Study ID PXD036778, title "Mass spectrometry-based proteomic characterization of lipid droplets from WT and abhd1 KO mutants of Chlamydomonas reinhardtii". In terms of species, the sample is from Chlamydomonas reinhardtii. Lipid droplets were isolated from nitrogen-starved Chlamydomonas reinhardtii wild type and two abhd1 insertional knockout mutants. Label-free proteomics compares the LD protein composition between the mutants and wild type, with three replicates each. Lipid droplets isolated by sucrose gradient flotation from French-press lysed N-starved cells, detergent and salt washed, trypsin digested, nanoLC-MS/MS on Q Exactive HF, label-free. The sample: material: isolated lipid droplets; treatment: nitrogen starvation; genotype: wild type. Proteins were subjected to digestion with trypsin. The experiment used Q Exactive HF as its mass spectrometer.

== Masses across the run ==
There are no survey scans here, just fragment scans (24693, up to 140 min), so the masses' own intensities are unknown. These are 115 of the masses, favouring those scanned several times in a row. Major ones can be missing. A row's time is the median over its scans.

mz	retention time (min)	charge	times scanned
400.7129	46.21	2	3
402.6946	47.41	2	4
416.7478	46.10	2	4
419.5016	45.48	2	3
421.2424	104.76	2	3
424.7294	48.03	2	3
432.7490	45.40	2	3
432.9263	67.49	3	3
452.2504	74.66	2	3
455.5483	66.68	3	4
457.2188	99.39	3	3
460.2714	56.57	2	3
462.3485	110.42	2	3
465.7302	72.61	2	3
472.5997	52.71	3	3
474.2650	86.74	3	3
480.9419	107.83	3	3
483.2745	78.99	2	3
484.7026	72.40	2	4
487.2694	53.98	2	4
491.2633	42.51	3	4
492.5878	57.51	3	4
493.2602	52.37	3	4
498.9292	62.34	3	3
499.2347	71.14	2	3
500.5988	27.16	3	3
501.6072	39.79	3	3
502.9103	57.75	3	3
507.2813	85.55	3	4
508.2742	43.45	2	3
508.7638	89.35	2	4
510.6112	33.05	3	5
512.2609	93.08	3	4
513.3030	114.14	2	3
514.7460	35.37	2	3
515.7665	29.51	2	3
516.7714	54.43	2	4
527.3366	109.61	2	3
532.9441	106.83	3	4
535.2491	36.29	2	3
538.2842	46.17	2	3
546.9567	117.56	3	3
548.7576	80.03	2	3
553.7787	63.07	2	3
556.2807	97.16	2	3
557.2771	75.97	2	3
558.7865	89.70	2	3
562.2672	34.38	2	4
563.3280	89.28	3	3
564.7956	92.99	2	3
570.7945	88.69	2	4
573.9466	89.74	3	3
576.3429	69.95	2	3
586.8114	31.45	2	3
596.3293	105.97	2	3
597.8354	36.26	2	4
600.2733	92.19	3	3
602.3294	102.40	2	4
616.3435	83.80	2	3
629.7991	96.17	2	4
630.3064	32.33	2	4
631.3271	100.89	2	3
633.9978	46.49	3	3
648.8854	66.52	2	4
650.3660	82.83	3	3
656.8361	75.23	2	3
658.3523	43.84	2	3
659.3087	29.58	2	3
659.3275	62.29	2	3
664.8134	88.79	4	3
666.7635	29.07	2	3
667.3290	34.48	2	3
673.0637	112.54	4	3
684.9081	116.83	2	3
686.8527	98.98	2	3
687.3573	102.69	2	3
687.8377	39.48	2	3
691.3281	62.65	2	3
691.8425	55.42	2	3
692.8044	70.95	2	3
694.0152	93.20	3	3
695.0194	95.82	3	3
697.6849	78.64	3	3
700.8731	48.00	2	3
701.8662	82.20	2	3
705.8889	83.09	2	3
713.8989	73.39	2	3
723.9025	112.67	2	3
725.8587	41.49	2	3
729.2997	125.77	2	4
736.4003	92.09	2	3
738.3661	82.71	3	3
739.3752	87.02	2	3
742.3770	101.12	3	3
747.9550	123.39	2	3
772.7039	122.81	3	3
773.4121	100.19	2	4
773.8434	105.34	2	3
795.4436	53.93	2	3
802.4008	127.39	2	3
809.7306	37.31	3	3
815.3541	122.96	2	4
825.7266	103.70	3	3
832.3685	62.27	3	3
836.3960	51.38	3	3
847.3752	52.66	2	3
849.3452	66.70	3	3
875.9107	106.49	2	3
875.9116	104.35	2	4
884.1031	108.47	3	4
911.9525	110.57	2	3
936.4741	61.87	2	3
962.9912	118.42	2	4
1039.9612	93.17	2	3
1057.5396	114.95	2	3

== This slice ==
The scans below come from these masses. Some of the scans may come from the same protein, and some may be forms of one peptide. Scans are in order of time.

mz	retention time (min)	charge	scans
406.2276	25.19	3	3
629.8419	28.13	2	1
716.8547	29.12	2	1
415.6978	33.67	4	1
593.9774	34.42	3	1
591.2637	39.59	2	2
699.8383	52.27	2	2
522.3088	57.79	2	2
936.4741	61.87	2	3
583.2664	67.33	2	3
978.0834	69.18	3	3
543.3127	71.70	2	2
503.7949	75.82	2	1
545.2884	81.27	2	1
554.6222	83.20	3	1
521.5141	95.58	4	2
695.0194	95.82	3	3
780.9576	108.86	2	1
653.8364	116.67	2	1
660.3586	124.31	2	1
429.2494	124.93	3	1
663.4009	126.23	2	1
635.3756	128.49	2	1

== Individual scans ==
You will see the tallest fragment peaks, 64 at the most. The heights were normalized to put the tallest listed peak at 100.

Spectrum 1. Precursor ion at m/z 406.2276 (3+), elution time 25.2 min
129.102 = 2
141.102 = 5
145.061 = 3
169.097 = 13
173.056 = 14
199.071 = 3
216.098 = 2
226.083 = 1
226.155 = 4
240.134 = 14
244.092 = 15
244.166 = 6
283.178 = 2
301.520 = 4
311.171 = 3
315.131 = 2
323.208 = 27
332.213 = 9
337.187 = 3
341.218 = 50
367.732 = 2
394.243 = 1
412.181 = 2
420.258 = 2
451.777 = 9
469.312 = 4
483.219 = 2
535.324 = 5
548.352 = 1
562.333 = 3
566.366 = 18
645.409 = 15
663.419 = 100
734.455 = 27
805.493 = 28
Matched peaks: 244.166 (y2 +PK) | 341.218 (y3 +P) | 469.312 (y4 +K) | 566.366 (y5 +P) | 663.419 (y6 +P) | 332.213 (y6(2+)) | 734.455 (y7 +A) | 367.732 (y7(2+)) | 805.493 (y8 +A) | 451.777 (y9(2+) +P) | 173.056 (b2 +DG) | 244.092 (b3 +A) | 315.131 (b4 +A) | 412.181 (b5 +P) | 483.219 (b6 +A) | 129.102 (y1-H2O) | 226.155 (y2-H2O) | 323.208 (y3-H2O) | 226.083 (b3-H2O) | 145.061 (a2) | 216.098 (a3) | 141.102 (internal AP-CO) | 169.097 (internal AP) | 240.134 (internal AAP) | 311.171 (internal AAPA) | 337.187 (internal PAAP) | 394.243 (internal APPK) | 420.258 (internal PPKP) | 562.333 (internal PAAPPK)
Call: DGAAPAAPPKPPK
Match confidence: secure
Source protein: Phospholipid/glycerol acyltransferase domain-containing protein (CHLRE_05g248150v5, A0A2K3DS05)

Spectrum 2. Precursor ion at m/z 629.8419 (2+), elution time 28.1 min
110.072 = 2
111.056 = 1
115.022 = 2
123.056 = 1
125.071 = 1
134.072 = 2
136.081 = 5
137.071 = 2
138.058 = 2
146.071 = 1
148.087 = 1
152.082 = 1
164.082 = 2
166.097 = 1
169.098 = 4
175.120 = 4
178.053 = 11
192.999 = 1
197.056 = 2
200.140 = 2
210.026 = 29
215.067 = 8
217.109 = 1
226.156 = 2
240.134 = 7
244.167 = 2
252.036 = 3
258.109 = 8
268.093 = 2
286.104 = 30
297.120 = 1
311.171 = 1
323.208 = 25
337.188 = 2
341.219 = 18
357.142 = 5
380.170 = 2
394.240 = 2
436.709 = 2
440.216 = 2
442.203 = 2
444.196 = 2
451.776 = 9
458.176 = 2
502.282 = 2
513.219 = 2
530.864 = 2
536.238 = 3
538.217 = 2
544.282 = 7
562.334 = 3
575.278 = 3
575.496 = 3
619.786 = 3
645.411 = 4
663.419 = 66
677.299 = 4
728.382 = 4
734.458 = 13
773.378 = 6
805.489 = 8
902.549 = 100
Compared with scan 1, the neutral mass is about 42.01 Da heavier. The peaks in common include scan 1's y2, y3, y6, y7, y8 and y9(2+). Moved by the same mass: that scan's b2 to 215.067, b3 to 286.104, b4 to 357.142.
Matched peaks: 244.167 (y2 +PK) | 341.219 (y3 +P) | 663.419 (y6 +PPK) | 734.458 (y7 +A) | 805.489 (y8 +A) | 902.549 (y9 +P) | 451.776 (y9(2+)) | 215.067 (b2 +(+42.01)-DG) | 286.104 (b3 +A) | 357.142 (b4 +A) | 226.156 (y2-H2O) | 323.208 (y3-H2O) | 197.056 (b2-H2O) | 268.093 (b3-H2O) | 258.109 (a3) | 169.098 (internal AP) | 240.134 (internal AAP) | 311.171 (internal AAPA) | 337.188 (internal PAAP) | 562.334 (internal PAAPPK)
Call: (+42.01)-DGAAPAAPPKPPK
Match confidence: favoured
Source protein: Phospholipid/glycerol acyltransferase domain-containing protein (CHLRE_05g248150v5, A0A2K3DS05), if the peptide is right

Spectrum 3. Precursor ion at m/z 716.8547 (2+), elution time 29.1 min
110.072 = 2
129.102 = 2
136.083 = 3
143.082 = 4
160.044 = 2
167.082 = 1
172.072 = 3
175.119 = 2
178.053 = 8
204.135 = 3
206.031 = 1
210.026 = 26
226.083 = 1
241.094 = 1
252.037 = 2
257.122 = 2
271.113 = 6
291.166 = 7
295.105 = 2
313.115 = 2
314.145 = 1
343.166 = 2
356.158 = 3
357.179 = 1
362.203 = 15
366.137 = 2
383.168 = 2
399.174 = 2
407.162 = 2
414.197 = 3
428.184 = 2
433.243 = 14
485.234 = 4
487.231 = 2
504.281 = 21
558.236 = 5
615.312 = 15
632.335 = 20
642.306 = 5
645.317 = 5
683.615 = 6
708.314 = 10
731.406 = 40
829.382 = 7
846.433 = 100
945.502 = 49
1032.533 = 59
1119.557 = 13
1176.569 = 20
Matched peaks: 204.135 (y2 +GK) | 291.166 (y3 +S) | 362.203 (y4 +A) | 433.243 (y5 +A) | 504.281 (y6 +A) | 632.335 (y7 +Q) | 731.406 (y8 +V) | 846.433 (y9 +D) | 945.502 (y10 +V) | 1032.533 (y11 +S) | 1119.557 (y12 +S) | 143.082 (b2 +AA) | 257.122 (b3 +N) | 314.145 (b4 +G) | 129.102 (y1-H2O) | 615.312 (y7-NH3) | 383.168 (b5-H2O) | 172.072 (internal NG) | 414.197 (internal DVQA)
Call: AANGSSVDVQAAASGK
Match confidence: secure
Source protein: Serine aminopeptidase S33 domain-containing protein (CHLRE_17g718600v5, A0A2K3CQ50)

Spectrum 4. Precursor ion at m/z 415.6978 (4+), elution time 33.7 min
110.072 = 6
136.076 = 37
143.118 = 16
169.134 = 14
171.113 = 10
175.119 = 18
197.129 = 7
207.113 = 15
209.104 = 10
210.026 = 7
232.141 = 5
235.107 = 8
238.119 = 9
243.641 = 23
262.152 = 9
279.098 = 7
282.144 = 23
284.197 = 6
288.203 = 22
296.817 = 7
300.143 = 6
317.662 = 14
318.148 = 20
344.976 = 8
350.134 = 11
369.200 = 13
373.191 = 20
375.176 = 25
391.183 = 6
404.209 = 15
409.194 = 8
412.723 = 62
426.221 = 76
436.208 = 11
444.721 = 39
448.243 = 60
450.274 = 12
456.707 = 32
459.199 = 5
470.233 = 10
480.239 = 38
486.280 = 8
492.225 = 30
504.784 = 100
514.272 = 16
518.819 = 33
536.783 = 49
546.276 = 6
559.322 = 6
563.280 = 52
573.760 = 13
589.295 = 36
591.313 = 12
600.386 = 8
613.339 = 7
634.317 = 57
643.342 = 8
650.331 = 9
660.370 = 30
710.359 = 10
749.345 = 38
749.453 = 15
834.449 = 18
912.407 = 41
Matched peaks: 175.119 (y1 +R) | 232.141 (y2 +G) | 369.200 (y3 +H) | 426.221 (y4 +G) | 563.280 (y5 +H) | 282.144 (y5(2+)) | 634.317 (y6 +A) | 317.662 (y6(2+)) | 749.345 (y7 +D) | 375.176 (y7(2+)) | 912.407 (y8 +Y) | 456.707 (y8(2+)) | 492.225 (y9(2+) +A) | 573.760 (y10(2+) +Y) | 171.113 (b2 +LG) | 318.148 (b3 +M(+15.99)) | 514.272 (b5 +PV) | 409.194 (y4-NH3) | 450.274 (b5-CH4SO) | 613.339 (b6-CH4SO) | 143.118 (a2) | 169.134 (internal PV-CO) | 197.129 (internal PV) | 207.113 (internal YA-CO) | 209.104 (internal AH) | 235.107 (internal YA) | 279.098 (internal YD) | 350.134 (internal AYD) | 110.072 (immonium H) | 136.076 (immonium Y)
Call: LGM(+15.99)PVYAYDAHGHGR
Match confidence: secure
Source protein: Serine aminopeptidase S33 domain-containing protein (CHLRE_17g718600v5, A0A2K3CQ50)

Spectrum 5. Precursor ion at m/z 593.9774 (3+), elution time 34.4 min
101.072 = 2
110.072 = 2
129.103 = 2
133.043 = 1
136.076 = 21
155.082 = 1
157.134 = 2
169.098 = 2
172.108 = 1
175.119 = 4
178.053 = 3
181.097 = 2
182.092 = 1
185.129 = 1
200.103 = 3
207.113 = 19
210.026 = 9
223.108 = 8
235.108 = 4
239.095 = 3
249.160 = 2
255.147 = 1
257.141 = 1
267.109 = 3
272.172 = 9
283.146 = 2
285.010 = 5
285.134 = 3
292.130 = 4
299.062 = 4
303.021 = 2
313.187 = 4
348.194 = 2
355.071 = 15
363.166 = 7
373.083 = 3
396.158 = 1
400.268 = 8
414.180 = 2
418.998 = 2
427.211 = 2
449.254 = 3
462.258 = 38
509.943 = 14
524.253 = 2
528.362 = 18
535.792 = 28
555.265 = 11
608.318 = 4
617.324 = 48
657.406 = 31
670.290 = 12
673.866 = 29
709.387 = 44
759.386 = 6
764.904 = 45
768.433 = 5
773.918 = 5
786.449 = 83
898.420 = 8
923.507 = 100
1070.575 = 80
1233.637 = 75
Matched peaks: 175.119 (y1 +R) | 272.172 (y2 +P) | 400.268 (y3 +K) | 528.362 (y4 +K) | 657.406 (y5 +E) | 786.449 (y6 +E) | 923.507 (y7 +H) | 462.258 (y7(2+)) | 1070.575 (y8 +F) | 535.792 (y8(2+)) | 1233.637 (y9 +Y) | 617.324 (y9(2+)) | 673.866 (y10(2+) +I) | 709.387 (y11(2+) +A) | 235.108 (b2 +AY) | 363.166 (b3 +Q) | 255.147 (y2-NH3) | 768.433 (y6-H2O) | 608.318 (y9-H2O(2+)) | 764.904 (y12-NH3(2+)) | 207.113 (a2) | 157.134 (internal AI-CO) | 172.108 (internal QA-CO) | 185.129 (internal AI) | 200.103 (internal QA) | 257.141 (internal FH-CO) | 267.109 (internal HE) | 285.134 (internal FH) | 292.130 (internal YQ) | 313.187 (internal QAI) | 348.194 (internal AIY) | 414.180 (internal FHE) | 101.072 (immonium Q) | 110.072 (immonium H) | 136.076 (immonium Y)
Call: AYQAIYFHEEKKPR
Match confidence: secure
Source protein: Phospholipid/glycerol acyltransferase domain-containing protein (CHLRE_05g248150v5, A0A2K3DS05)

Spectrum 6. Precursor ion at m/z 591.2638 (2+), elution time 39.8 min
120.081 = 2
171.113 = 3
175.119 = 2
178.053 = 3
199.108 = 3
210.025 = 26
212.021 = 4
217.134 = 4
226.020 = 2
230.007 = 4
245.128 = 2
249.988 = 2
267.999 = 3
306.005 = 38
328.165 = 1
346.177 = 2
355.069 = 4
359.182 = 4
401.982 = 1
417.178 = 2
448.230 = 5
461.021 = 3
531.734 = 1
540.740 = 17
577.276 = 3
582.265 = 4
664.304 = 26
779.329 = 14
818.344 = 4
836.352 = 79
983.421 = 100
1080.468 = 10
Matched peaks: 175.119 (y1 +R) | 448.230 (y3 +AW(+15.99)) | 577.276 (y4 +E) | 664.304 (y5 +S) | 779.329 (y6 +D) | 836.352 (y7 +G) | 983.421 (y8 +F) | 1080.468 (y9 +P) | 540.740 (y9(2+)) | 199.108 (b2 +TP) | 346.177 (b3 +F) | 359.182 (y2-H2O) | 818.344 (y7-H2O) | 531.734 (y9-H2O(2+)) | 328.165 (b3-H2O) | 171.113 (a2) | 582.265 (prec-H2O(2+)) | 217.134 (internal PF-CO) | 245.128 (internal PF) | 417.178 (internal PFGD) | 120.081 (immonium F)
Call: TPFGDSEAW(+15.99)R
Match confidence: favoured
Source protein: Phospholipid/glycerol acyltransferase domain-containing protein (CHLRE_05g248150v5, A0A2K3DS05), if the peptide is right

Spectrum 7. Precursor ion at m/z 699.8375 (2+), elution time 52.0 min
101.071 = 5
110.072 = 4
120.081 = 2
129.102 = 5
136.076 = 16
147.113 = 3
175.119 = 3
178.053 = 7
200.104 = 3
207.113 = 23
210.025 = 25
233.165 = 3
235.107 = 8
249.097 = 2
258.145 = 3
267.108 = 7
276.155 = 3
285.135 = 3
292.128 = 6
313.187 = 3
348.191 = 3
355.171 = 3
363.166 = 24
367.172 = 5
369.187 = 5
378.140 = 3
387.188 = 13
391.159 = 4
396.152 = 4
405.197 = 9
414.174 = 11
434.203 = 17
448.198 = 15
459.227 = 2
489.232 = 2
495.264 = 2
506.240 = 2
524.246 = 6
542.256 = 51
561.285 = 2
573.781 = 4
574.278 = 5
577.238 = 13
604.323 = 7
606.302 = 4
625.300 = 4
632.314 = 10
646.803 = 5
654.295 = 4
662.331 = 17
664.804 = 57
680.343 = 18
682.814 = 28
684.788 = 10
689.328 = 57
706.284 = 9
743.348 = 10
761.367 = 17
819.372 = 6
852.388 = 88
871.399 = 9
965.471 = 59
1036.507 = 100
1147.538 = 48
Compared with scan 5, the neutral mass is about 381.25 Da lighter. Recurring here: scan 5's b2 and b3. Moved by the same mass: scan 5's y4 to 147.113 (y1 here), y5 to 276.155 (y2 here), y6 to 405.197 (y3 here), y7 to 542.256 (y4 here), y8 to 689.328 (y5 here).
Matched peaks: 147.113 (y1 +K) | 276.155 (y2 +E) | 405.197 (y3 +E) | 542.256 (y4 +H) | 689.328 (y5 +F) | 852.388 (y6 +Y) | 965.471 (y7 +I) | 1036.507 (y8 +A) | 235.107 (b2 +AY) | 363.166 (b3 +Q) | 434.203 (b4 +A) | 129.102 (y1-H2O) | 258.145 (y2-H2O) | 387.188 (y3-H2O) | 524.246 (y4-H2O) | 1147.538 (y9-NH3) | 573.781 (y9-H2O(2+)) | 574.278 (y9-NH3(2+)) | 489.232 (b8-NH3(2+)) | 207.113 (a2) | 200.104 (internal QA) | 249.097 (internal HE-H2O) | 267.108 (internal HE) | 285.135 (internal FH) | 292.128 (internal YQ) | 313.187 (internal QAI) | 348.191 (internal AIY) | 378.140 (internal HEE-H2O) | 396.152 (internal HEE) | 414.174 (internal FHE) | 448.198 (internal YFH) | 561.285 (internal IYFH) | 577.238 (internal YFHE) | 101.071 (immonium Q) | 110.072 (immonium H) | 120.081 (immonium F) | 136.076 (immonium Y)
Call: AYQAIYFHEEK
Match confidence: secure
Source protein: Phospholipid/glycerol acyltransferase domain-containing protein (CHLRE_05g248150v5, A0A2K3DS05)

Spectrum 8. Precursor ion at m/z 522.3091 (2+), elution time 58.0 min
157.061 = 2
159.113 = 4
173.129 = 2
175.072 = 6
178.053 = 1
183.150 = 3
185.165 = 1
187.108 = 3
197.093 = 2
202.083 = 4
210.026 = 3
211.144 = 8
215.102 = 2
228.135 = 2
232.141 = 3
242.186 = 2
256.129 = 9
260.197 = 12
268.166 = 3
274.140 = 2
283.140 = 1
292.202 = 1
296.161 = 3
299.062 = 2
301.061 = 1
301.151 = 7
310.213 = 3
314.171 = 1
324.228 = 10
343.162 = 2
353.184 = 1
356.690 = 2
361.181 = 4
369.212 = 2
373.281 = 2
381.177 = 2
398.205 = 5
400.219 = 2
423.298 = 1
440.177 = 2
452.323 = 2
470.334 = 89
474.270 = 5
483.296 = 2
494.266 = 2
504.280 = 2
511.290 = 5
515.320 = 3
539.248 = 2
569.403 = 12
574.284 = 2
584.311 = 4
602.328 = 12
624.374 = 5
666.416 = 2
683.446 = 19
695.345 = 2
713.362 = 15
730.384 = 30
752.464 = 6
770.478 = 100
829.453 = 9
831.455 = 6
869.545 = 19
Matched peaks: 260.197 (y2 +LK) | 373.281 (y3 +I) | 470.334 (y4 +P) | 569.403 (y5 +V) | 683.446 (y6 +N) | 770.478 (y7 +S) | 869.545 (y8 +V) | 175.072 (b2 +SS) | 274.140 (b3 +V) | 574.284 (b6 +SNV) | 242.186 (y2-H2O) | 452.323 (y4-H2O) | 666.416 (y6-NH3) | 752.464 (y7-H2O) | 157.061 (b2-H2O) | 256.129 (b3-H2O) | 343.162 (b4-H2O) | 159.113 (internal SV-CO) | 183.150 (internal PI-CO) | 187.108 (internal SV) | 202.083 (internal SN) | 211.144 (internal PI) | 283.140 (internal VSN-H2O) | 301.151 (internal VSN) | 310.213 (internal VPI) | 324.228 (internal PIL) | 398.205 (internal SNVP) | 400.219 (internal VSNV) | 423.298 (internal VPIL)
Call: SSVSNVPILK
Match confidence: secure
Source protein: Phospholipid/glycerol acyltransferase domain-containing protein (CHLRE_05g248150v5, A0A2K3DS05)

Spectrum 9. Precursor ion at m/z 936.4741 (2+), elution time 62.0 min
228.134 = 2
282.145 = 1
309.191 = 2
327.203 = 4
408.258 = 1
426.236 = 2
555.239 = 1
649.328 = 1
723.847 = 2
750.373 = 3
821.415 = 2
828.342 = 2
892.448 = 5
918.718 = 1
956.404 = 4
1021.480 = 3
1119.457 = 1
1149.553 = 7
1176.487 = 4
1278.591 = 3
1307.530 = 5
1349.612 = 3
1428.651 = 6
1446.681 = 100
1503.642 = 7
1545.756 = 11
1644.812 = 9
Matched peaks: 649.328 (y7) | 750.373 (y8 +T) | 821.415 (y9 +A) | 892.448 (y10 +A) | 1021.480 (y11 +E) | 1149.553 (y12 +Q) | 1278.591 (y13 +E) | 1349.612 (y14 +A) | 1446.681 (y15 +P) | 723.847 (y15(2+)) | 1545.756 (y16 +V) | 1644.812 (y17 +V) | 228.134 (b2 +QV) | 327.203 (b3 +V) | 1428.651 (y15-H2O) | 309.191 (b3-H2O) | 408.258 (b4-H2O) | 555.239 (internal PAEQE)
Call: QVVVPAEQEAATAASTSGR
Match confidence: secure
Source protein: Serine aminopeptidase S33 domain-containing protein (CHLRE_17g718600v5, A0A2K3CQ50)

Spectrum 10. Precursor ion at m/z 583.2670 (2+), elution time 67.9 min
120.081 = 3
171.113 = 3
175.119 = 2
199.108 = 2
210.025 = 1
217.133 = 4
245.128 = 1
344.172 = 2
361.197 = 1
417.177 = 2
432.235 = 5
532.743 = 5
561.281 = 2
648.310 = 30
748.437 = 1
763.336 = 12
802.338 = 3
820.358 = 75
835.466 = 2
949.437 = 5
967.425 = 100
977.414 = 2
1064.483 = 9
Matched peaks: 175.119 (y1 +R) | 361.197 (y2 +W) | 432.235 (y3 +A) | 561.281 (y4 +E) | 648.310 (y5 +S) | 763.336 (y6 +D) | 820.358 (y7 +G) | 967.425 (y8 +F) | 1064.483 (y9 +P) | 532.743 (y9(2+)) | 199.108 (b2 +TP) | 344.172 (y2-NH3) | 171.113 (a2) | 217.133 (internal PF-CO) | 245.128 (internal PF) | 417.177 (internal PFGD) | 120.081 (immonium F)
Call: TPFGDSEAWR
Match confidence: secure
Source protein: Phospholipid/glycerol acyltransferase domain-containing protein (CHLRE_05g248150v5, A0A2K3DS05)

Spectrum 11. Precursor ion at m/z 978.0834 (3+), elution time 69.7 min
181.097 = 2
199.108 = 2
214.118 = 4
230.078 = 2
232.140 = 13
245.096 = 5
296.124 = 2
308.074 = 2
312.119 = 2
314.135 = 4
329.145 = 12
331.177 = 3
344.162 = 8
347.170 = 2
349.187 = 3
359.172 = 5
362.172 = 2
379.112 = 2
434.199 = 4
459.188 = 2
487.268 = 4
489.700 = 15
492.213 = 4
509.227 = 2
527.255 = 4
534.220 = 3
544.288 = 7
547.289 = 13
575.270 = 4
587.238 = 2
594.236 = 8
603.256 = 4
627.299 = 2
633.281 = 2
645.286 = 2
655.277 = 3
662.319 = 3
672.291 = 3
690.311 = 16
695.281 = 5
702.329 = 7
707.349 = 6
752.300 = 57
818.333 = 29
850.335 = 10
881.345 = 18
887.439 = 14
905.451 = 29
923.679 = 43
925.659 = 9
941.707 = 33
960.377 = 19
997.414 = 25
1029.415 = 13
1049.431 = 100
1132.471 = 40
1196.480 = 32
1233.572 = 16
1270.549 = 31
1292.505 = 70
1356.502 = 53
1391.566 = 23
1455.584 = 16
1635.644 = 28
Matched peaks: 232.140 (y2 +GR) | 347.170 (y3 +D) | 434.199 (y4 +S) | 594.236 (y5 +C(+57.02)) | 695.281 (y6 +T) | 752.300 (y7 +G) | 881.345 (y8 +E) | 489.700 (y9(2+) +P) | 1049.431 (y10 +A) | 1196.480 (y11 +M(+15.99)) | 1356.502 (y12 +C(+57.02)) | 1455.584 (y13 +V) | 850.335 (y15(2+) +PM(+15.99)) | 1029.415 (y19(2+)) | 214.118 (b2 +VN) | 329.145 (b3 +D) | 527.255 (b5 +PT) | 690.311 (b6 +Y) | 1233.572 (b12) | 960.377 (y9-H2O) | 1132.471 (y11-CH4SO) | 1292.505 (y12-CH4SO) | 1391.566 (y13-CH4SO) | 818.333 (y15-CH4SO(2+)) | 997.414 (y19-CH4SO(2+)) | 312.119 (b3-NH3) | 509.227 (b5-H2O) | 672.291 (b6-H2O) | 662.319 (a6) | 181.097 (internal PT-H2O) | 199.108 (internal PT) | 230.078 (internal ND) | 245.096 (internal PM(+15.99)) | 296.124 (internal DPT-H2O) | 308.074 (internal C(+57.02)M(+15.99)) | 314.135 (internal DPT) | 344.162 (internal PM(+15.99)V) | 349.187 (internal YGK) | 359.172 (internal PGGF) | 362.172 (internal PTY) | 379.112 (internal C(+57.02)M(+15.99)A) | 547.289 (internal PTYGK)
Call: VNDPTYGKPGGFPM(+15.99)VC(+57.02)M(+15.99)APEGTC(+57.02)SDGR
Match confidence: secure
Source protein: Phospholipid/glycerol acyltransferase domain-containing protein (CHLRE_05g248150v5, A0A2K3DS05)

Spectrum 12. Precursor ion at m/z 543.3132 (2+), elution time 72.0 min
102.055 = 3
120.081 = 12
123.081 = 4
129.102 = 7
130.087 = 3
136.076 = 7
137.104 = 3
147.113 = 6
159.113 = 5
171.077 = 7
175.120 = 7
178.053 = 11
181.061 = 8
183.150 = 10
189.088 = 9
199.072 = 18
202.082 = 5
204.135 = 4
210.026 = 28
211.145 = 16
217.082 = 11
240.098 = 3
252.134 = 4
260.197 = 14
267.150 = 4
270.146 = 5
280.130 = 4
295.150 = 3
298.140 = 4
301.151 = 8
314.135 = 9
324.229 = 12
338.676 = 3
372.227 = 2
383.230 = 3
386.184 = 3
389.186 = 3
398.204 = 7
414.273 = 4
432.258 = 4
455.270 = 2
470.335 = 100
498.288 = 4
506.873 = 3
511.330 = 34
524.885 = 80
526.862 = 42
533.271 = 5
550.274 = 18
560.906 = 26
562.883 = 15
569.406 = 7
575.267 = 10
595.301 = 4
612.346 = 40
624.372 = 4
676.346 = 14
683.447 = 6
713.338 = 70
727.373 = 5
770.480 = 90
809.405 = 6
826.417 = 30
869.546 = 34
Relative to scan 8, this peptide measures about 42.01 Da heavier. The peaks in common include scan 8's y2, y4, y5, y6, y7 and y8. Shifted by that mass: that scan's b2 to 217.082.
Matched peaks: 147.113 (y1 +K) | 260.197 (y2 +L) | 470.335 (y4 +PI) | 569.406 (y5 +V) | 683.447 (y6 +N) | 770.480 (y7 +S) | 869.546 (y8 +V) | 217.082 (b2 +(+42.01)-SS) | 129.102 (y1-H2O) | 130.087 (y1-NH3) | 199.072 (b2-H2O) | 298.140 (b3-H2O) | 809.405 (b8-NH3) | 102.055 (a1) | 189.088 (a2) | 183.150 (internal PI-CO) | 202.082 (internal SN) | 211.145 (internal PI) | 301.151 (internal VSN) | 324.229 (internal PIL) | 398.204 (internal SNVP)
Call: (+42.01)-SSVSNVPILK
Match confidence: favoured
Source protein: Phospholipid/glycerol acyltransferase domain-containing protein (CHLRE_05g248150v5, A0A2K3DS05), if the peptide is right

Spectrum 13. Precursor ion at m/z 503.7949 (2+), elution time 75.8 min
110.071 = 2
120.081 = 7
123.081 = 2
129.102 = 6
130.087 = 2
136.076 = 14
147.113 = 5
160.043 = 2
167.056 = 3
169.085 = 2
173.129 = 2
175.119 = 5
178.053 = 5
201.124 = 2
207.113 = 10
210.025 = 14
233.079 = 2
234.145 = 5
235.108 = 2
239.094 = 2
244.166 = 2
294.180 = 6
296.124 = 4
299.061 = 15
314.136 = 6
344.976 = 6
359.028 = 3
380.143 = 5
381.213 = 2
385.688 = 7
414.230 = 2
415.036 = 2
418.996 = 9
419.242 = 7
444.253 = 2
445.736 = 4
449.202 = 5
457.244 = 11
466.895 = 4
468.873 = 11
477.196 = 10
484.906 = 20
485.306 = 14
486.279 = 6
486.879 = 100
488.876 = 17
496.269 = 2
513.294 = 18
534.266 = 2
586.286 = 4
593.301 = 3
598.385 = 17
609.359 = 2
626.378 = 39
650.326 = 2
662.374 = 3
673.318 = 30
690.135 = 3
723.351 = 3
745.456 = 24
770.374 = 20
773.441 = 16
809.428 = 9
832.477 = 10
Matched peaks: 147.113 (y1 +K) | 234.145 (y2 +S) | 381.213 (y3 +F) | 513.294 (b4) | 626.378 (b5 +L) | 773.441 (b6 +F) | 129.102 (y1-H2O) | 130.087 (y1-NH3) | 832.477 (y7-H2O) | 496.269 (b4-NH3) | 598.385 (a5) | 745.456 (a6) | 120.081 (immonium F)
Call: RAWVLFSK
Match confidence: secure
Source protein: Phospholipid/glycerol acyltransferase domain-containing protein (CHLRE_05g248150v5, A0A2K3DS05)

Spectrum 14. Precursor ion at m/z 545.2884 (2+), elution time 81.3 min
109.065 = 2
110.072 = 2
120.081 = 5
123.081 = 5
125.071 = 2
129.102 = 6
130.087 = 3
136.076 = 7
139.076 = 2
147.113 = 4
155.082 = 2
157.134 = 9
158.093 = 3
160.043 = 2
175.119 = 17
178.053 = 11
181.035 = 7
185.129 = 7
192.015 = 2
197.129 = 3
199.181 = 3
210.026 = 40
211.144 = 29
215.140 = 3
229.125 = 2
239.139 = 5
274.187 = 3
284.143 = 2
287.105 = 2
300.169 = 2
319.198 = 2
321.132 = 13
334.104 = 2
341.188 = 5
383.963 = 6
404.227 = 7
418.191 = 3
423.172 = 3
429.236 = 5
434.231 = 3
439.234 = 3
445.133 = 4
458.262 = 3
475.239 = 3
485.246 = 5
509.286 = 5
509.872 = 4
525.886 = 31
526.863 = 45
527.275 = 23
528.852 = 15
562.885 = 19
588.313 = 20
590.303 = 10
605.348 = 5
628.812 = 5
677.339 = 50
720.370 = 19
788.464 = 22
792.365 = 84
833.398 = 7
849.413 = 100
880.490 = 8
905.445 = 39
Matched peaks: 175.119 (y1 +R) | 404.227 (y4 +SAA) | 590.303 (y5 +W) | 677.339 (y6 +S) | 792.365 (y7 +D) | 905.445 (y8 +L) | 185.129 (b2 +AL) | 158.093 (y1-NH3) | 300.169 (y3-NH3) | 157.134 (a2) | 429.236 (internal LLDS)
Call: ALLDSWSAAR
Match confidence: secure
Source protein: Peroxisomal membrane protein PEX14 (CHLRE_10g454025v5, A0A2K3DBE3)

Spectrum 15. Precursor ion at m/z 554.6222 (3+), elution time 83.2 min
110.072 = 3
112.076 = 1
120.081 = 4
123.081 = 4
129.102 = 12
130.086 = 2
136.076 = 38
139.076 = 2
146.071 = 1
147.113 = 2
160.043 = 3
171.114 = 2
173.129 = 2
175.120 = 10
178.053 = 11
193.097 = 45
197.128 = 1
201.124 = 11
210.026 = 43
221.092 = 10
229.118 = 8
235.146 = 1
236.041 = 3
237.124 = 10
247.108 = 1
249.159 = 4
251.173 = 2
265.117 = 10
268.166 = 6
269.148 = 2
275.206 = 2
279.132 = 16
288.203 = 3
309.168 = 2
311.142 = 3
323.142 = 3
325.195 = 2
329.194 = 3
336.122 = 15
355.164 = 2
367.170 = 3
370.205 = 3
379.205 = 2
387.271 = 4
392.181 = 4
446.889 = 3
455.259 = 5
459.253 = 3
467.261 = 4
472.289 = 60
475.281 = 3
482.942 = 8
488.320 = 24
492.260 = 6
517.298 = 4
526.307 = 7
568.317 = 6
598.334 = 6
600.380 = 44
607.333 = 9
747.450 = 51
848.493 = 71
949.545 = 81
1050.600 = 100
Matched peaks: 175.120 (y1 +R) | 472.289 (y4 +PTV) | 600.380 (y5 +K) | 747.450 (y6 +F) | 848.493 (y7 +T) | 949.545 (y8 +T) | 475.281 (y8(2+)) | 1050.600 (y9 +T) | 607.333 (y10(2+) +Y) | 221.092 (b2 +GY) | 336.122 (b3 +D) | 455.259 (y4-NH3) | 517.298 (y9-NH3(2+)) | 598.334 (y10-H2O(2+)) | 193.097 (a2) | 173.129 (internal TV-CO) | 201.124 (internal TV) | 229.118 (internal DL) | 237.124 (internal YT-CO) | 247.108 (internal YT-H2O) | 265.117 (internal YT) | 392.181 (internal YDL) | 120.081 (immonium F) | 136.076 (immonium Y)
Call: GYDLYTTTFKPTVR
Match confidence: secure
Source protein: Serine aminopeptidase S33 domain-containing protein (CHLRE_17g718600v5, A0A2K3CQ50)

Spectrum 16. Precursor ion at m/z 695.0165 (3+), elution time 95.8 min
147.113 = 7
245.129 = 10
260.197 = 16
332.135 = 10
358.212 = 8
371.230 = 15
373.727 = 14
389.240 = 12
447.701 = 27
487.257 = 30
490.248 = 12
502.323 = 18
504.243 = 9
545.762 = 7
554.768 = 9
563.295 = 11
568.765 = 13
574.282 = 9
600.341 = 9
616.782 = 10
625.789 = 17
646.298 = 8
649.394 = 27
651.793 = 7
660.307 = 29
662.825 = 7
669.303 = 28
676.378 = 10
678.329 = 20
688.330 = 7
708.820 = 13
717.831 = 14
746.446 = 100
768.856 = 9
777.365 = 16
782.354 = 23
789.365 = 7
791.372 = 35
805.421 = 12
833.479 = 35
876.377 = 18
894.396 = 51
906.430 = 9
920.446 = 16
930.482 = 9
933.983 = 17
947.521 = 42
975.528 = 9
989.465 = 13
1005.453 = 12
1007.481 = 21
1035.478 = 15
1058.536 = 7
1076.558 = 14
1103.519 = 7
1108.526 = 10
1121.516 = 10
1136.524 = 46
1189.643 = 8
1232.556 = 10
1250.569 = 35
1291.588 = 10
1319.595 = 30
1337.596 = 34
Matched peaks: 147.113 (y1 +K) | 260.197 (y2 +L) | 389.240 (y3 +E) | 502.323 (y4 +I) | 649.394 (y5 +F) | 746.446 (y6 +P) | 373.727 (y6(2+)) | 833.479 (y7 +S) | 947.521 (y8 +N) | 1076.558 (y9 +E) | 1189.643 (y10 +L) | 933.983 (y15(2+)) | 894.396 (b7) | 447.701 (b7(2+)) | 1007.481 (b8 +L) | 504.243 (b8(2+)) | 1136.524 (b9 +E) | 568.765 (b9(2+)) | 1250.569 (b10 +N) | 625.789 (b10(2+)) | 1337.596 (b11 +S) | 669.303 (b11(2+)) | 717.831 (b12(2+) +P) | 371.230 (y3-H2O) | 989.465 (b8-H2O) | 1232.556 (b10-H2O) | 616.782 (b10-H2O(2+)) | 1319.595 (b11-H2O) | 708.820 (b12-H2O(2+)) | 782.354 (b13-H2O(2+)) | 1108.526 (a9) | 245.129 (internal PF) | 358.212 (internal PFI) | 487.257 (internal PFIE) | 563.295 (internal DKRY) | 600.341 (internal PFIEL)
Call: TDDKRYDLENSPFIELK
Match confidence: secure
Source protein: Phospholipid/glycerol acyltransferase domain-containing protein (CHLRE_05g248150v5, A0A2K3DS05)

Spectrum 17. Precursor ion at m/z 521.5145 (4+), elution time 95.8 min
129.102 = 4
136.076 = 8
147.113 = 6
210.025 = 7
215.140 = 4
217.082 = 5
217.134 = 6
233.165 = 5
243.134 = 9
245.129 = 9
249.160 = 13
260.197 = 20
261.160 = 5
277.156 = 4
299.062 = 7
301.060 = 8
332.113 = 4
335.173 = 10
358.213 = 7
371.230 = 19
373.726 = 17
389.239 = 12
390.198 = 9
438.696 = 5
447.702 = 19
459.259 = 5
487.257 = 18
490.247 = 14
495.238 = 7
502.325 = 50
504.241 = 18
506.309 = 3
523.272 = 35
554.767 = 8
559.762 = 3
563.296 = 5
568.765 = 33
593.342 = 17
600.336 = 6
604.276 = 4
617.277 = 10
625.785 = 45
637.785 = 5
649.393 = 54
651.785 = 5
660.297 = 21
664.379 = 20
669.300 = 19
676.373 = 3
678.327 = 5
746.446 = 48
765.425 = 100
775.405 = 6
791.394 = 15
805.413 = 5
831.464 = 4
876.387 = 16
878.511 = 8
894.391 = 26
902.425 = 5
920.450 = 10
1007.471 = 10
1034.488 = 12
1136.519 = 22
The same neutral mass as scan 16, in a different charge state and at about the same time. Shared peaks include that scan's b11(2+), y1, y2, y3, y4, y5, y6 and y6(2+).
Matched peaks: 147.113 (y1 +K) | 260.197 (y2 +L) | 389.239 (y3 +E) | 502.325 (y4 +I) | 649.393 (y5 +F) | 746.446 (y6 +P) | 373.726 (y6(2+)) | 217.082 (b2 +TD) | 332.113 (b3 +D) | 894.391 (b7) | 447.702 (b7(2+)) | 1007.471 (b8 +L) | 504.241 (b8(2+)) | 1136.519 (b9 +E) | 568.765 (b9(2+)) | 625.785 (b10(2+) +N) | 669.300 (b11(2+) +S) | 129.102 (y1-H2O) | 371.230 (y3-H2O) | 876.387 (b7-H2O) | 438.696 (b7-H2O(2+)) | 495.238 (b8-H2O(2+)) | 559.762 (b9-H2O(2+)) | 617.277 (b10-NH3(2+)) | 660.297 (b11-H2O(2+)) | 215.140 (internal LE-CO) | 217.134 (internal PF-CO) | 233.165 (internal FI-CO) | 243.134 (internal LE) | 245.129 (internal PF) | 261.160 (internal FI) | 358.213 (internal PFI) | 487.257 (internal PFIE) | 563.296 (internal DKRY) | 600.336 (internal PFIEL) | 136.076 (immonium Y)
Call: TDDKRYDLENSPFIELK
Match confidence: secure
Source protein: Phospholipid/glycerol acyltransferase domain-containing protein (CHLRE_05g248150v5, A0A2K3DS05)

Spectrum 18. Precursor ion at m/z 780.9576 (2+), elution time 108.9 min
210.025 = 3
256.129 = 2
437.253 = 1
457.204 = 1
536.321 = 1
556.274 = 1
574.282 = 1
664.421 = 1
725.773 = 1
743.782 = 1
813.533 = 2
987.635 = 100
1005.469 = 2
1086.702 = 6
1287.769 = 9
Against scan 8, this peptide measures about 517.30 Da heavier. Recurring here: that scan's b6. Moved by the same mass: scan 8's y4 to 987.635 (y8 here), y5 to 1086.702 (y9 here), y7 to 1287.769 (y11 here).
Matched peaks: 536.321 (y4) | 664.421 (y5 +K) | 987.635 (y8 +PIL) | 1086.702 (y9 +V) | 1287.769 (y11 +SN) | 574.282 (b6) | 256.129 (b3-H2O) | 457.204 (b5-H2O) | 556.274 (b6-H2O)
Call: SSVSNVPILKYVVR
Match confidence: probable
Source protein: Phospholipid/glycerol acyltransferase domain-containing protein (CHLRE_05g248150v5, A0A2K3DS05)

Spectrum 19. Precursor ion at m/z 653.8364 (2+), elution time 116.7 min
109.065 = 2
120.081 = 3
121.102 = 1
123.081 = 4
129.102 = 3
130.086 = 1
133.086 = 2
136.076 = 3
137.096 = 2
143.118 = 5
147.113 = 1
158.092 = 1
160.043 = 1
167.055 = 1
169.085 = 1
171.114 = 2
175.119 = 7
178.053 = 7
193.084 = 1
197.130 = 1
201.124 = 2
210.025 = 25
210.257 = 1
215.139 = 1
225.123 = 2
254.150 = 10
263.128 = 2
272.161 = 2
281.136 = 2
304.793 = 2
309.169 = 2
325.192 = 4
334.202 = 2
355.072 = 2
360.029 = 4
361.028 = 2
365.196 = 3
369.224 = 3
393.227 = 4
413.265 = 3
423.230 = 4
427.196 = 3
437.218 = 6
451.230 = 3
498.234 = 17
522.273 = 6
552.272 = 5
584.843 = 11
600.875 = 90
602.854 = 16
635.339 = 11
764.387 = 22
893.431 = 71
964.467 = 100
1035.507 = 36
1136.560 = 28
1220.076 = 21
Matched peaks: 175.119 (y1 +R) | 393.227 (y3 +AF) | 522.273 (y4 +E) | 764.387 (y6 +IE) | 893.431 (y7 +E) | 964.467 (y8 +A) | 1035.507 (y9 +A) | 1136.560 (y10 +T) | 171.114 (b2 +GL) | 272.161 (b3 +T) | 158.092 (y1-NH3) | 254.150 (b3-H2O) | 325.192 (b4-H2O) | 143.118 (a2) | 197.130 (internal LT-H2O) | 215.139 (internal LT) | 120.081 (immonium F)
Call: GLTAAEIEEAFR
Match confidence: secure
Source protein: Peroxisomal membrane protein PEX14 (CHLRE_10g454025v5, A0A2K3DBE3)

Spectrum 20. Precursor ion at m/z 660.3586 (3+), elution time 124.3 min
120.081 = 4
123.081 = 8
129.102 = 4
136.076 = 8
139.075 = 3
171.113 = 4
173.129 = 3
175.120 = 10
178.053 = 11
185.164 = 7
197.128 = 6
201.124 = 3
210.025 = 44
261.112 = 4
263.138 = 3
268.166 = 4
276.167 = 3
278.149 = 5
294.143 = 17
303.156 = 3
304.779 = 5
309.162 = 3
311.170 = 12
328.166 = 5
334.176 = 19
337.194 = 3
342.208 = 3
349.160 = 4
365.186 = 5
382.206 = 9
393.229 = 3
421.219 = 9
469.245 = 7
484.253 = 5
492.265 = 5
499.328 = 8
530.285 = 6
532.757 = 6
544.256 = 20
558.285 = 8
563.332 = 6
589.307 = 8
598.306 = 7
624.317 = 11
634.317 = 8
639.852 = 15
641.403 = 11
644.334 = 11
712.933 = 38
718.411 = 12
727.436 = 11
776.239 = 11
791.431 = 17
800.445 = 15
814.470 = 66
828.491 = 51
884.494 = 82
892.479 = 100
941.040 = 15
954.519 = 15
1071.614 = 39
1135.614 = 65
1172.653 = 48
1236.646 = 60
Matched peaks: 175.120 (y1 +R) | 563.332 (y4 +LM(+15.99)K) | 791.431 (y6 +EV) | 892.479 (y7 +T) | 1135.614 (y10 +GSV) | 1236.646 (y11 +T) | 884.494 (y16(2+)) | 311.170 (b3 +NPV) | 382.206 (b4 +A) | 644.334 (b6 +YV) | 499.328 (y4-CH4SO) | 727.436 (y6-CH4SO) | 828.491 (y7-CH4SO) | 1071.614 (y10-CH4SO) | 1172.653 (y11-CH4SO) | 294.143 (b3-NH3) | 365.186 (b4-NH3) | 268.166 (internal PVA) | 334.176 (internal VAY) | 136.076 (immonium Y)
Call: NPVAYVVTGSVTEVLM(+15.99)KR
Match confidence: secure
Source protein: Phospholipid/glycerol acyltransferase domain-containing protein (CHLRE_05g248150v5, A0A2K3DS05)

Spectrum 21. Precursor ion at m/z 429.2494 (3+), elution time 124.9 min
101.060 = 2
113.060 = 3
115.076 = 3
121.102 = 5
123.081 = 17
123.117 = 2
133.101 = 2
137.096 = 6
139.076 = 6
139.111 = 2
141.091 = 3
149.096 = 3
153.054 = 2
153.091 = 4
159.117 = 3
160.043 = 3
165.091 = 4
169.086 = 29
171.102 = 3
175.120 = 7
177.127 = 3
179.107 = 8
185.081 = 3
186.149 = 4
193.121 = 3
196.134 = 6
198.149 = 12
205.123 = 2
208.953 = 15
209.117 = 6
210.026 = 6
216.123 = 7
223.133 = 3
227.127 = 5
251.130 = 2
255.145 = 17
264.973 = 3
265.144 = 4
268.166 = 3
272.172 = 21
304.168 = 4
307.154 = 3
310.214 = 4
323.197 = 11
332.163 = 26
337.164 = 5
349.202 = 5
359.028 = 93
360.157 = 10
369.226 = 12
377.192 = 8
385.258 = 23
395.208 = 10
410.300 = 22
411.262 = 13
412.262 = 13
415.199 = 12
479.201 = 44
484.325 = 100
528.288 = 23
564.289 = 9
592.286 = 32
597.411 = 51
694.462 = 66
Matched peaks: 175.120 (y1 +R) | 272.172 (y2 +P) | 385.258 (y3 +I) | 484.325 (y4 +V) | 597.411 (y5 +L) | 694.462 (y6 +P) | 332.163 (b3 +M(+15.99)AI) | 479.201 (b4 +M(+15.99)) | 592.286 (b5 +L) | 255.145 (y2-NH3) | 268.166 (b3-CH4SO) | 415.199 (b4-CH4SO) | 528.288 (b5-CH4SO) | 304.168 (a3) | 564.289 (a5) | 310.214 (internal PLV)
Call: M(+15.99)AIM(+15.99)LPLVIPR
Match confidence: secure
Source protein: Phospholipid/glycerol acyltransferase domain-containing protein (CHLRE_05g248150v5, A0A2K3DS05)

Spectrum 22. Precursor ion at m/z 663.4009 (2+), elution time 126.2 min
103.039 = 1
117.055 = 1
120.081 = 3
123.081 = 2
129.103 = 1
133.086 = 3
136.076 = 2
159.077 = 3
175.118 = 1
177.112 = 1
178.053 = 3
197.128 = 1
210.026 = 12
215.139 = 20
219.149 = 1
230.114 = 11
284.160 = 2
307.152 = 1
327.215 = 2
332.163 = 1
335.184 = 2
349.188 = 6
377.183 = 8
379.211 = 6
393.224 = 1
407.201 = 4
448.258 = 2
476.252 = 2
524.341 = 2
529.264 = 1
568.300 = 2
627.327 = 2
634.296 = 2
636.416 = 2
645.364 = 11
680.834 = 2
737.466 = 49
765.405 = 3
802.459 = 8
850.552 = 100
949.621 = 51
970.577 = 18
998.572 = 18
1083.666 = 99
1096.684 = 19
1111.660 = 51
Matched peaks: 215.139 (y2 +PV) | 524.341 (y5 +PVL) | 737.466 (y7 +GR) | 850.552 (y8 +L) | 949.621 (y9 +V) | 1096.684 (y10 +F) | 159.077 (b2 +TG) | 230.114 (b3 +A) | 377.183 (b4 +F) | 476.252 (b5 +V) | 802.459 (b8 +LGR) | 998.572 (b10 +PV) | 1111.660 (b11 +L) | 197.128 (y2-H2O) | 393.224 (b8-NH3(2+)) | 349.188 (a4) | 448.258 (a5) | 1083.666 (a11) | 327.215 (internal LGR) | 120.081 (immonium F)
Call: TGAFVLGRPVLPV
Match confidence: secure
Source protein: Phospholipid/glycerol acyltransferase domain-containing protein (CHLRE_05g248150v5, A0A2K3DS05)

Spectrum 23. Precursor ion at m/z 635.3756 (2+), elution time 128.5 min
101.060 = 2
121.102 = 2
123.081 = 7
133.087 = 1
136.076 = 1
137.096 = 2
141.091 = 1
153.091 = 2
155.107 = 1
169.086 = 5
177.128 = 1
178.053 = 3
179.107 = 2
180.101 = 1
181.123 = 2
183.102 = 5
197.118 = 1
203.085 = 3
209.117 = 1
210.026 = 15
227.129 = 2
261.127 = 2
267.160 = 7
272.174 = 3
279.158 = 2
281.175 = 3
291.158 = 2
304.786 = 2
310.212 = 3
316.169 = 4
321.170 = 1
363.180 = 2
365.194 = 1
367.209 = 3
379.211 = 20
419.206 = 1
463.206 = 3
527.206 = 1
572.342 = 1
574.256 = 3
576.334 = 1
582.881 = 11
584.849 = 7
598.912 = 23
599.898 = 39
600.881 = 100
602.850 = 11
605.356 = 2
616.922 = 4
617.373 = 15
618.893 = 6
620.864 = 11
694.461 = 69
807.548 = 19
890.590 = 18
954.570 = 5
Relative to scan 21, the neutral mass is about 15.99 Da lighter. Recurring here: that scan's y2 and y6. Moved by the same mass: scan 21's b3 to 316.169, b4 to 463.206.
Matched peaks: 272.174 (y2 +PR) | 694.461 (y6) | 807.548 (y7 +L) | 954.570 (y8 +M(+15.99)) | 203.085 (b2 +MA) | 316.169 (b3 +I) | 463.206 (b4 +M(+15.99)) | 310.212 (internal PLV)
Call: MAIM(+15.99)LPLVIPR
Match confidence: secure
Source protein: Phospholipid/glycerol acyltransferase domain-containing protein (CHLRE_05g248150v5, A0A2K3DS05)

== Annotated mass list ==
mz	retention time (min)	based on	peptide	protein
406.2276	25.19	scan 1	DGAAPAAPPKPPK	Phospholipid/glycerol acyltransferase domain-containing protein (A0A2K3DS05)
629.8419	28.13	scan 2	(+42.01)-DGAAPAAPPKPPK (uncertain)	Phospholipid/glycerol acyltransferase domain-containing protein (A0A2K3DS05), if the peptide is right
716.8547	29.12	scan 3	AANGSSVDVQAAASGK	Serine aminopeptidase S33 domain-containing protein (A0A2K3CQ50)
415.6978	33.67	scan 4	LGM(+15.99)PVYAYDAHGHGR	Serine aminopeptidase S33 domain-containing protein (A0A2K3CQ50)
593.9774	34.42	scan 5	AYQAIYFHEEKKPR	Phospholipid/glycerol acyltransferase domain-containing protein (A0A2K3DS05)
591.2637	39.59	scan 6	TPFGDSEAW(+15.99)R (uncertain)	Phospholipid/glycerol acyltransferase domain-containing protein (A0A2K3DS05), if the peptide is right
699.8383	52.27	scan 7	AYQAIYFHEEK	Phospholipid/glycerol acyltransferase domain-containing protein (A0A2K3DS05)
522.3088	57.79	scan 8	SSVSNVPILK	Phospholipid/glycerol acyltransferase domain-containing protein (A0A2K3DS05)
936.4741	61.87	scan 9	QVVVPAEQEAATAASTSGR	Serine aminopeptidase S33 domain-containing protein (A0A2K3CQ50)
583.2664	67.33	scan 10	TPFGDSEAWR	Phospholipid/glycerol acyltransferase domain-containing protein (A0A2K3DS05)
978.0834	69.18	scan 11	VNDPTYGKPGGFPM(+15.99)VC(+57.02)M(+15.99)APEGTC(+57.02)SDGR	Phospholipid/glycerol acyltransferase domain-containing protein (A0A2K3DS05)
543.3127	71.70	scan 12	(+42.01)-SSVSNVPILK (uncertain)	Phospholipid/glycerol acyltransferase domain-containing protein (A0A2K3DS05), if the peptide is right
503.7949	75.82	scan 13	RAWVLFSK	Phospholipid/glycerol acyltransferase domain-containing protein (A0A2K3DS05)
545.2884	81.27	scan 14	ALLDSWSAAR	Peroxisomal membrane protein PEX14 (A0A2K3DBE3)
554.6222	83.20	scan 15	GYDLYTTTFKPTVR	Serine aminopeptidase S33 domain-containing protein (A0A2K3CQ50)
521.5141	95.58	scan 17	TDDKRYDLENSPFIELK	Phospholipid/glycerol acyltransferase domain-containing protein (A0A2K3DS05)
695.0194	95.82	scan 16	TDDKRYDLENSPFIELK	Phospholipid/glycerol acyltransferase domain-containing protein (A0A2K3DS05)
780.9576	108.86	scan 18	SSVSNVPILKYVVR	Phospholipid/glycerol acyltransferase domain-containing protein (A0A2K3DS05)
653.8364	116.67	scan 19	GLTAAEIEEAFR	Peroxisomal membrane protein PEX14 (A0A2K3DBE3)
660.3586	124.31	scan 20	NPVAYVVTGSVTEVLM(+15.99)KR	Phospholipid/glycerol acyltransferase domain-containing protein (A0A2K3DS05)
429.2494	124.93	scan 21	M(+15.99)AIM(+15.99)LPLVIPR	Phospholipid/glycerol acyltransferase domain-containing protein (A0A2K3DS05)
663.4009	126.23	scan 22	TGAFVLGRPVLPV	Phospholipid/glycerol acyltransferase domain-containing protein (A0A2K3DS05)
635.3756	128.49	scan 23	MAIM(+15.99)LPLVIPR	Phospholipid/glycerol acyltransferase domain-containing protein (A0A2K3DS05)

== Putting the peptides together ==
- Scans 1, 5, 7, 8, 10, 11, 13, 16, 17, 18, 20, 21, 22 and 23: 12 peptides of Phospholipid/glycerol acyltransferase domain-containing protein (CHLRE_05g248150v5, A0A2K3DS05). These scans cover residues 13-50, 83-90, 147-187, 189-233 and 240-252 of its 370 residues. Scans 2, 6 and 12 may belong here too.
- Scans 3, 4, 9 and 15: 4 peptides of Serine aminopeptidase S33 domain-containing protein (CHLRE_17g718600v5, A0A2K3CQ50). These scans cover residues 6-21, 38-51, 81-95 and 128-146 of its 352 residues.
- Scans 14 and 19: 2 peptides of Peroxisomal membrane protein PEX14 (CHLRE_10g454025v5, A0A2K3DBE3). These scans cover residues 101-112 and 216-225 of its 484 residues.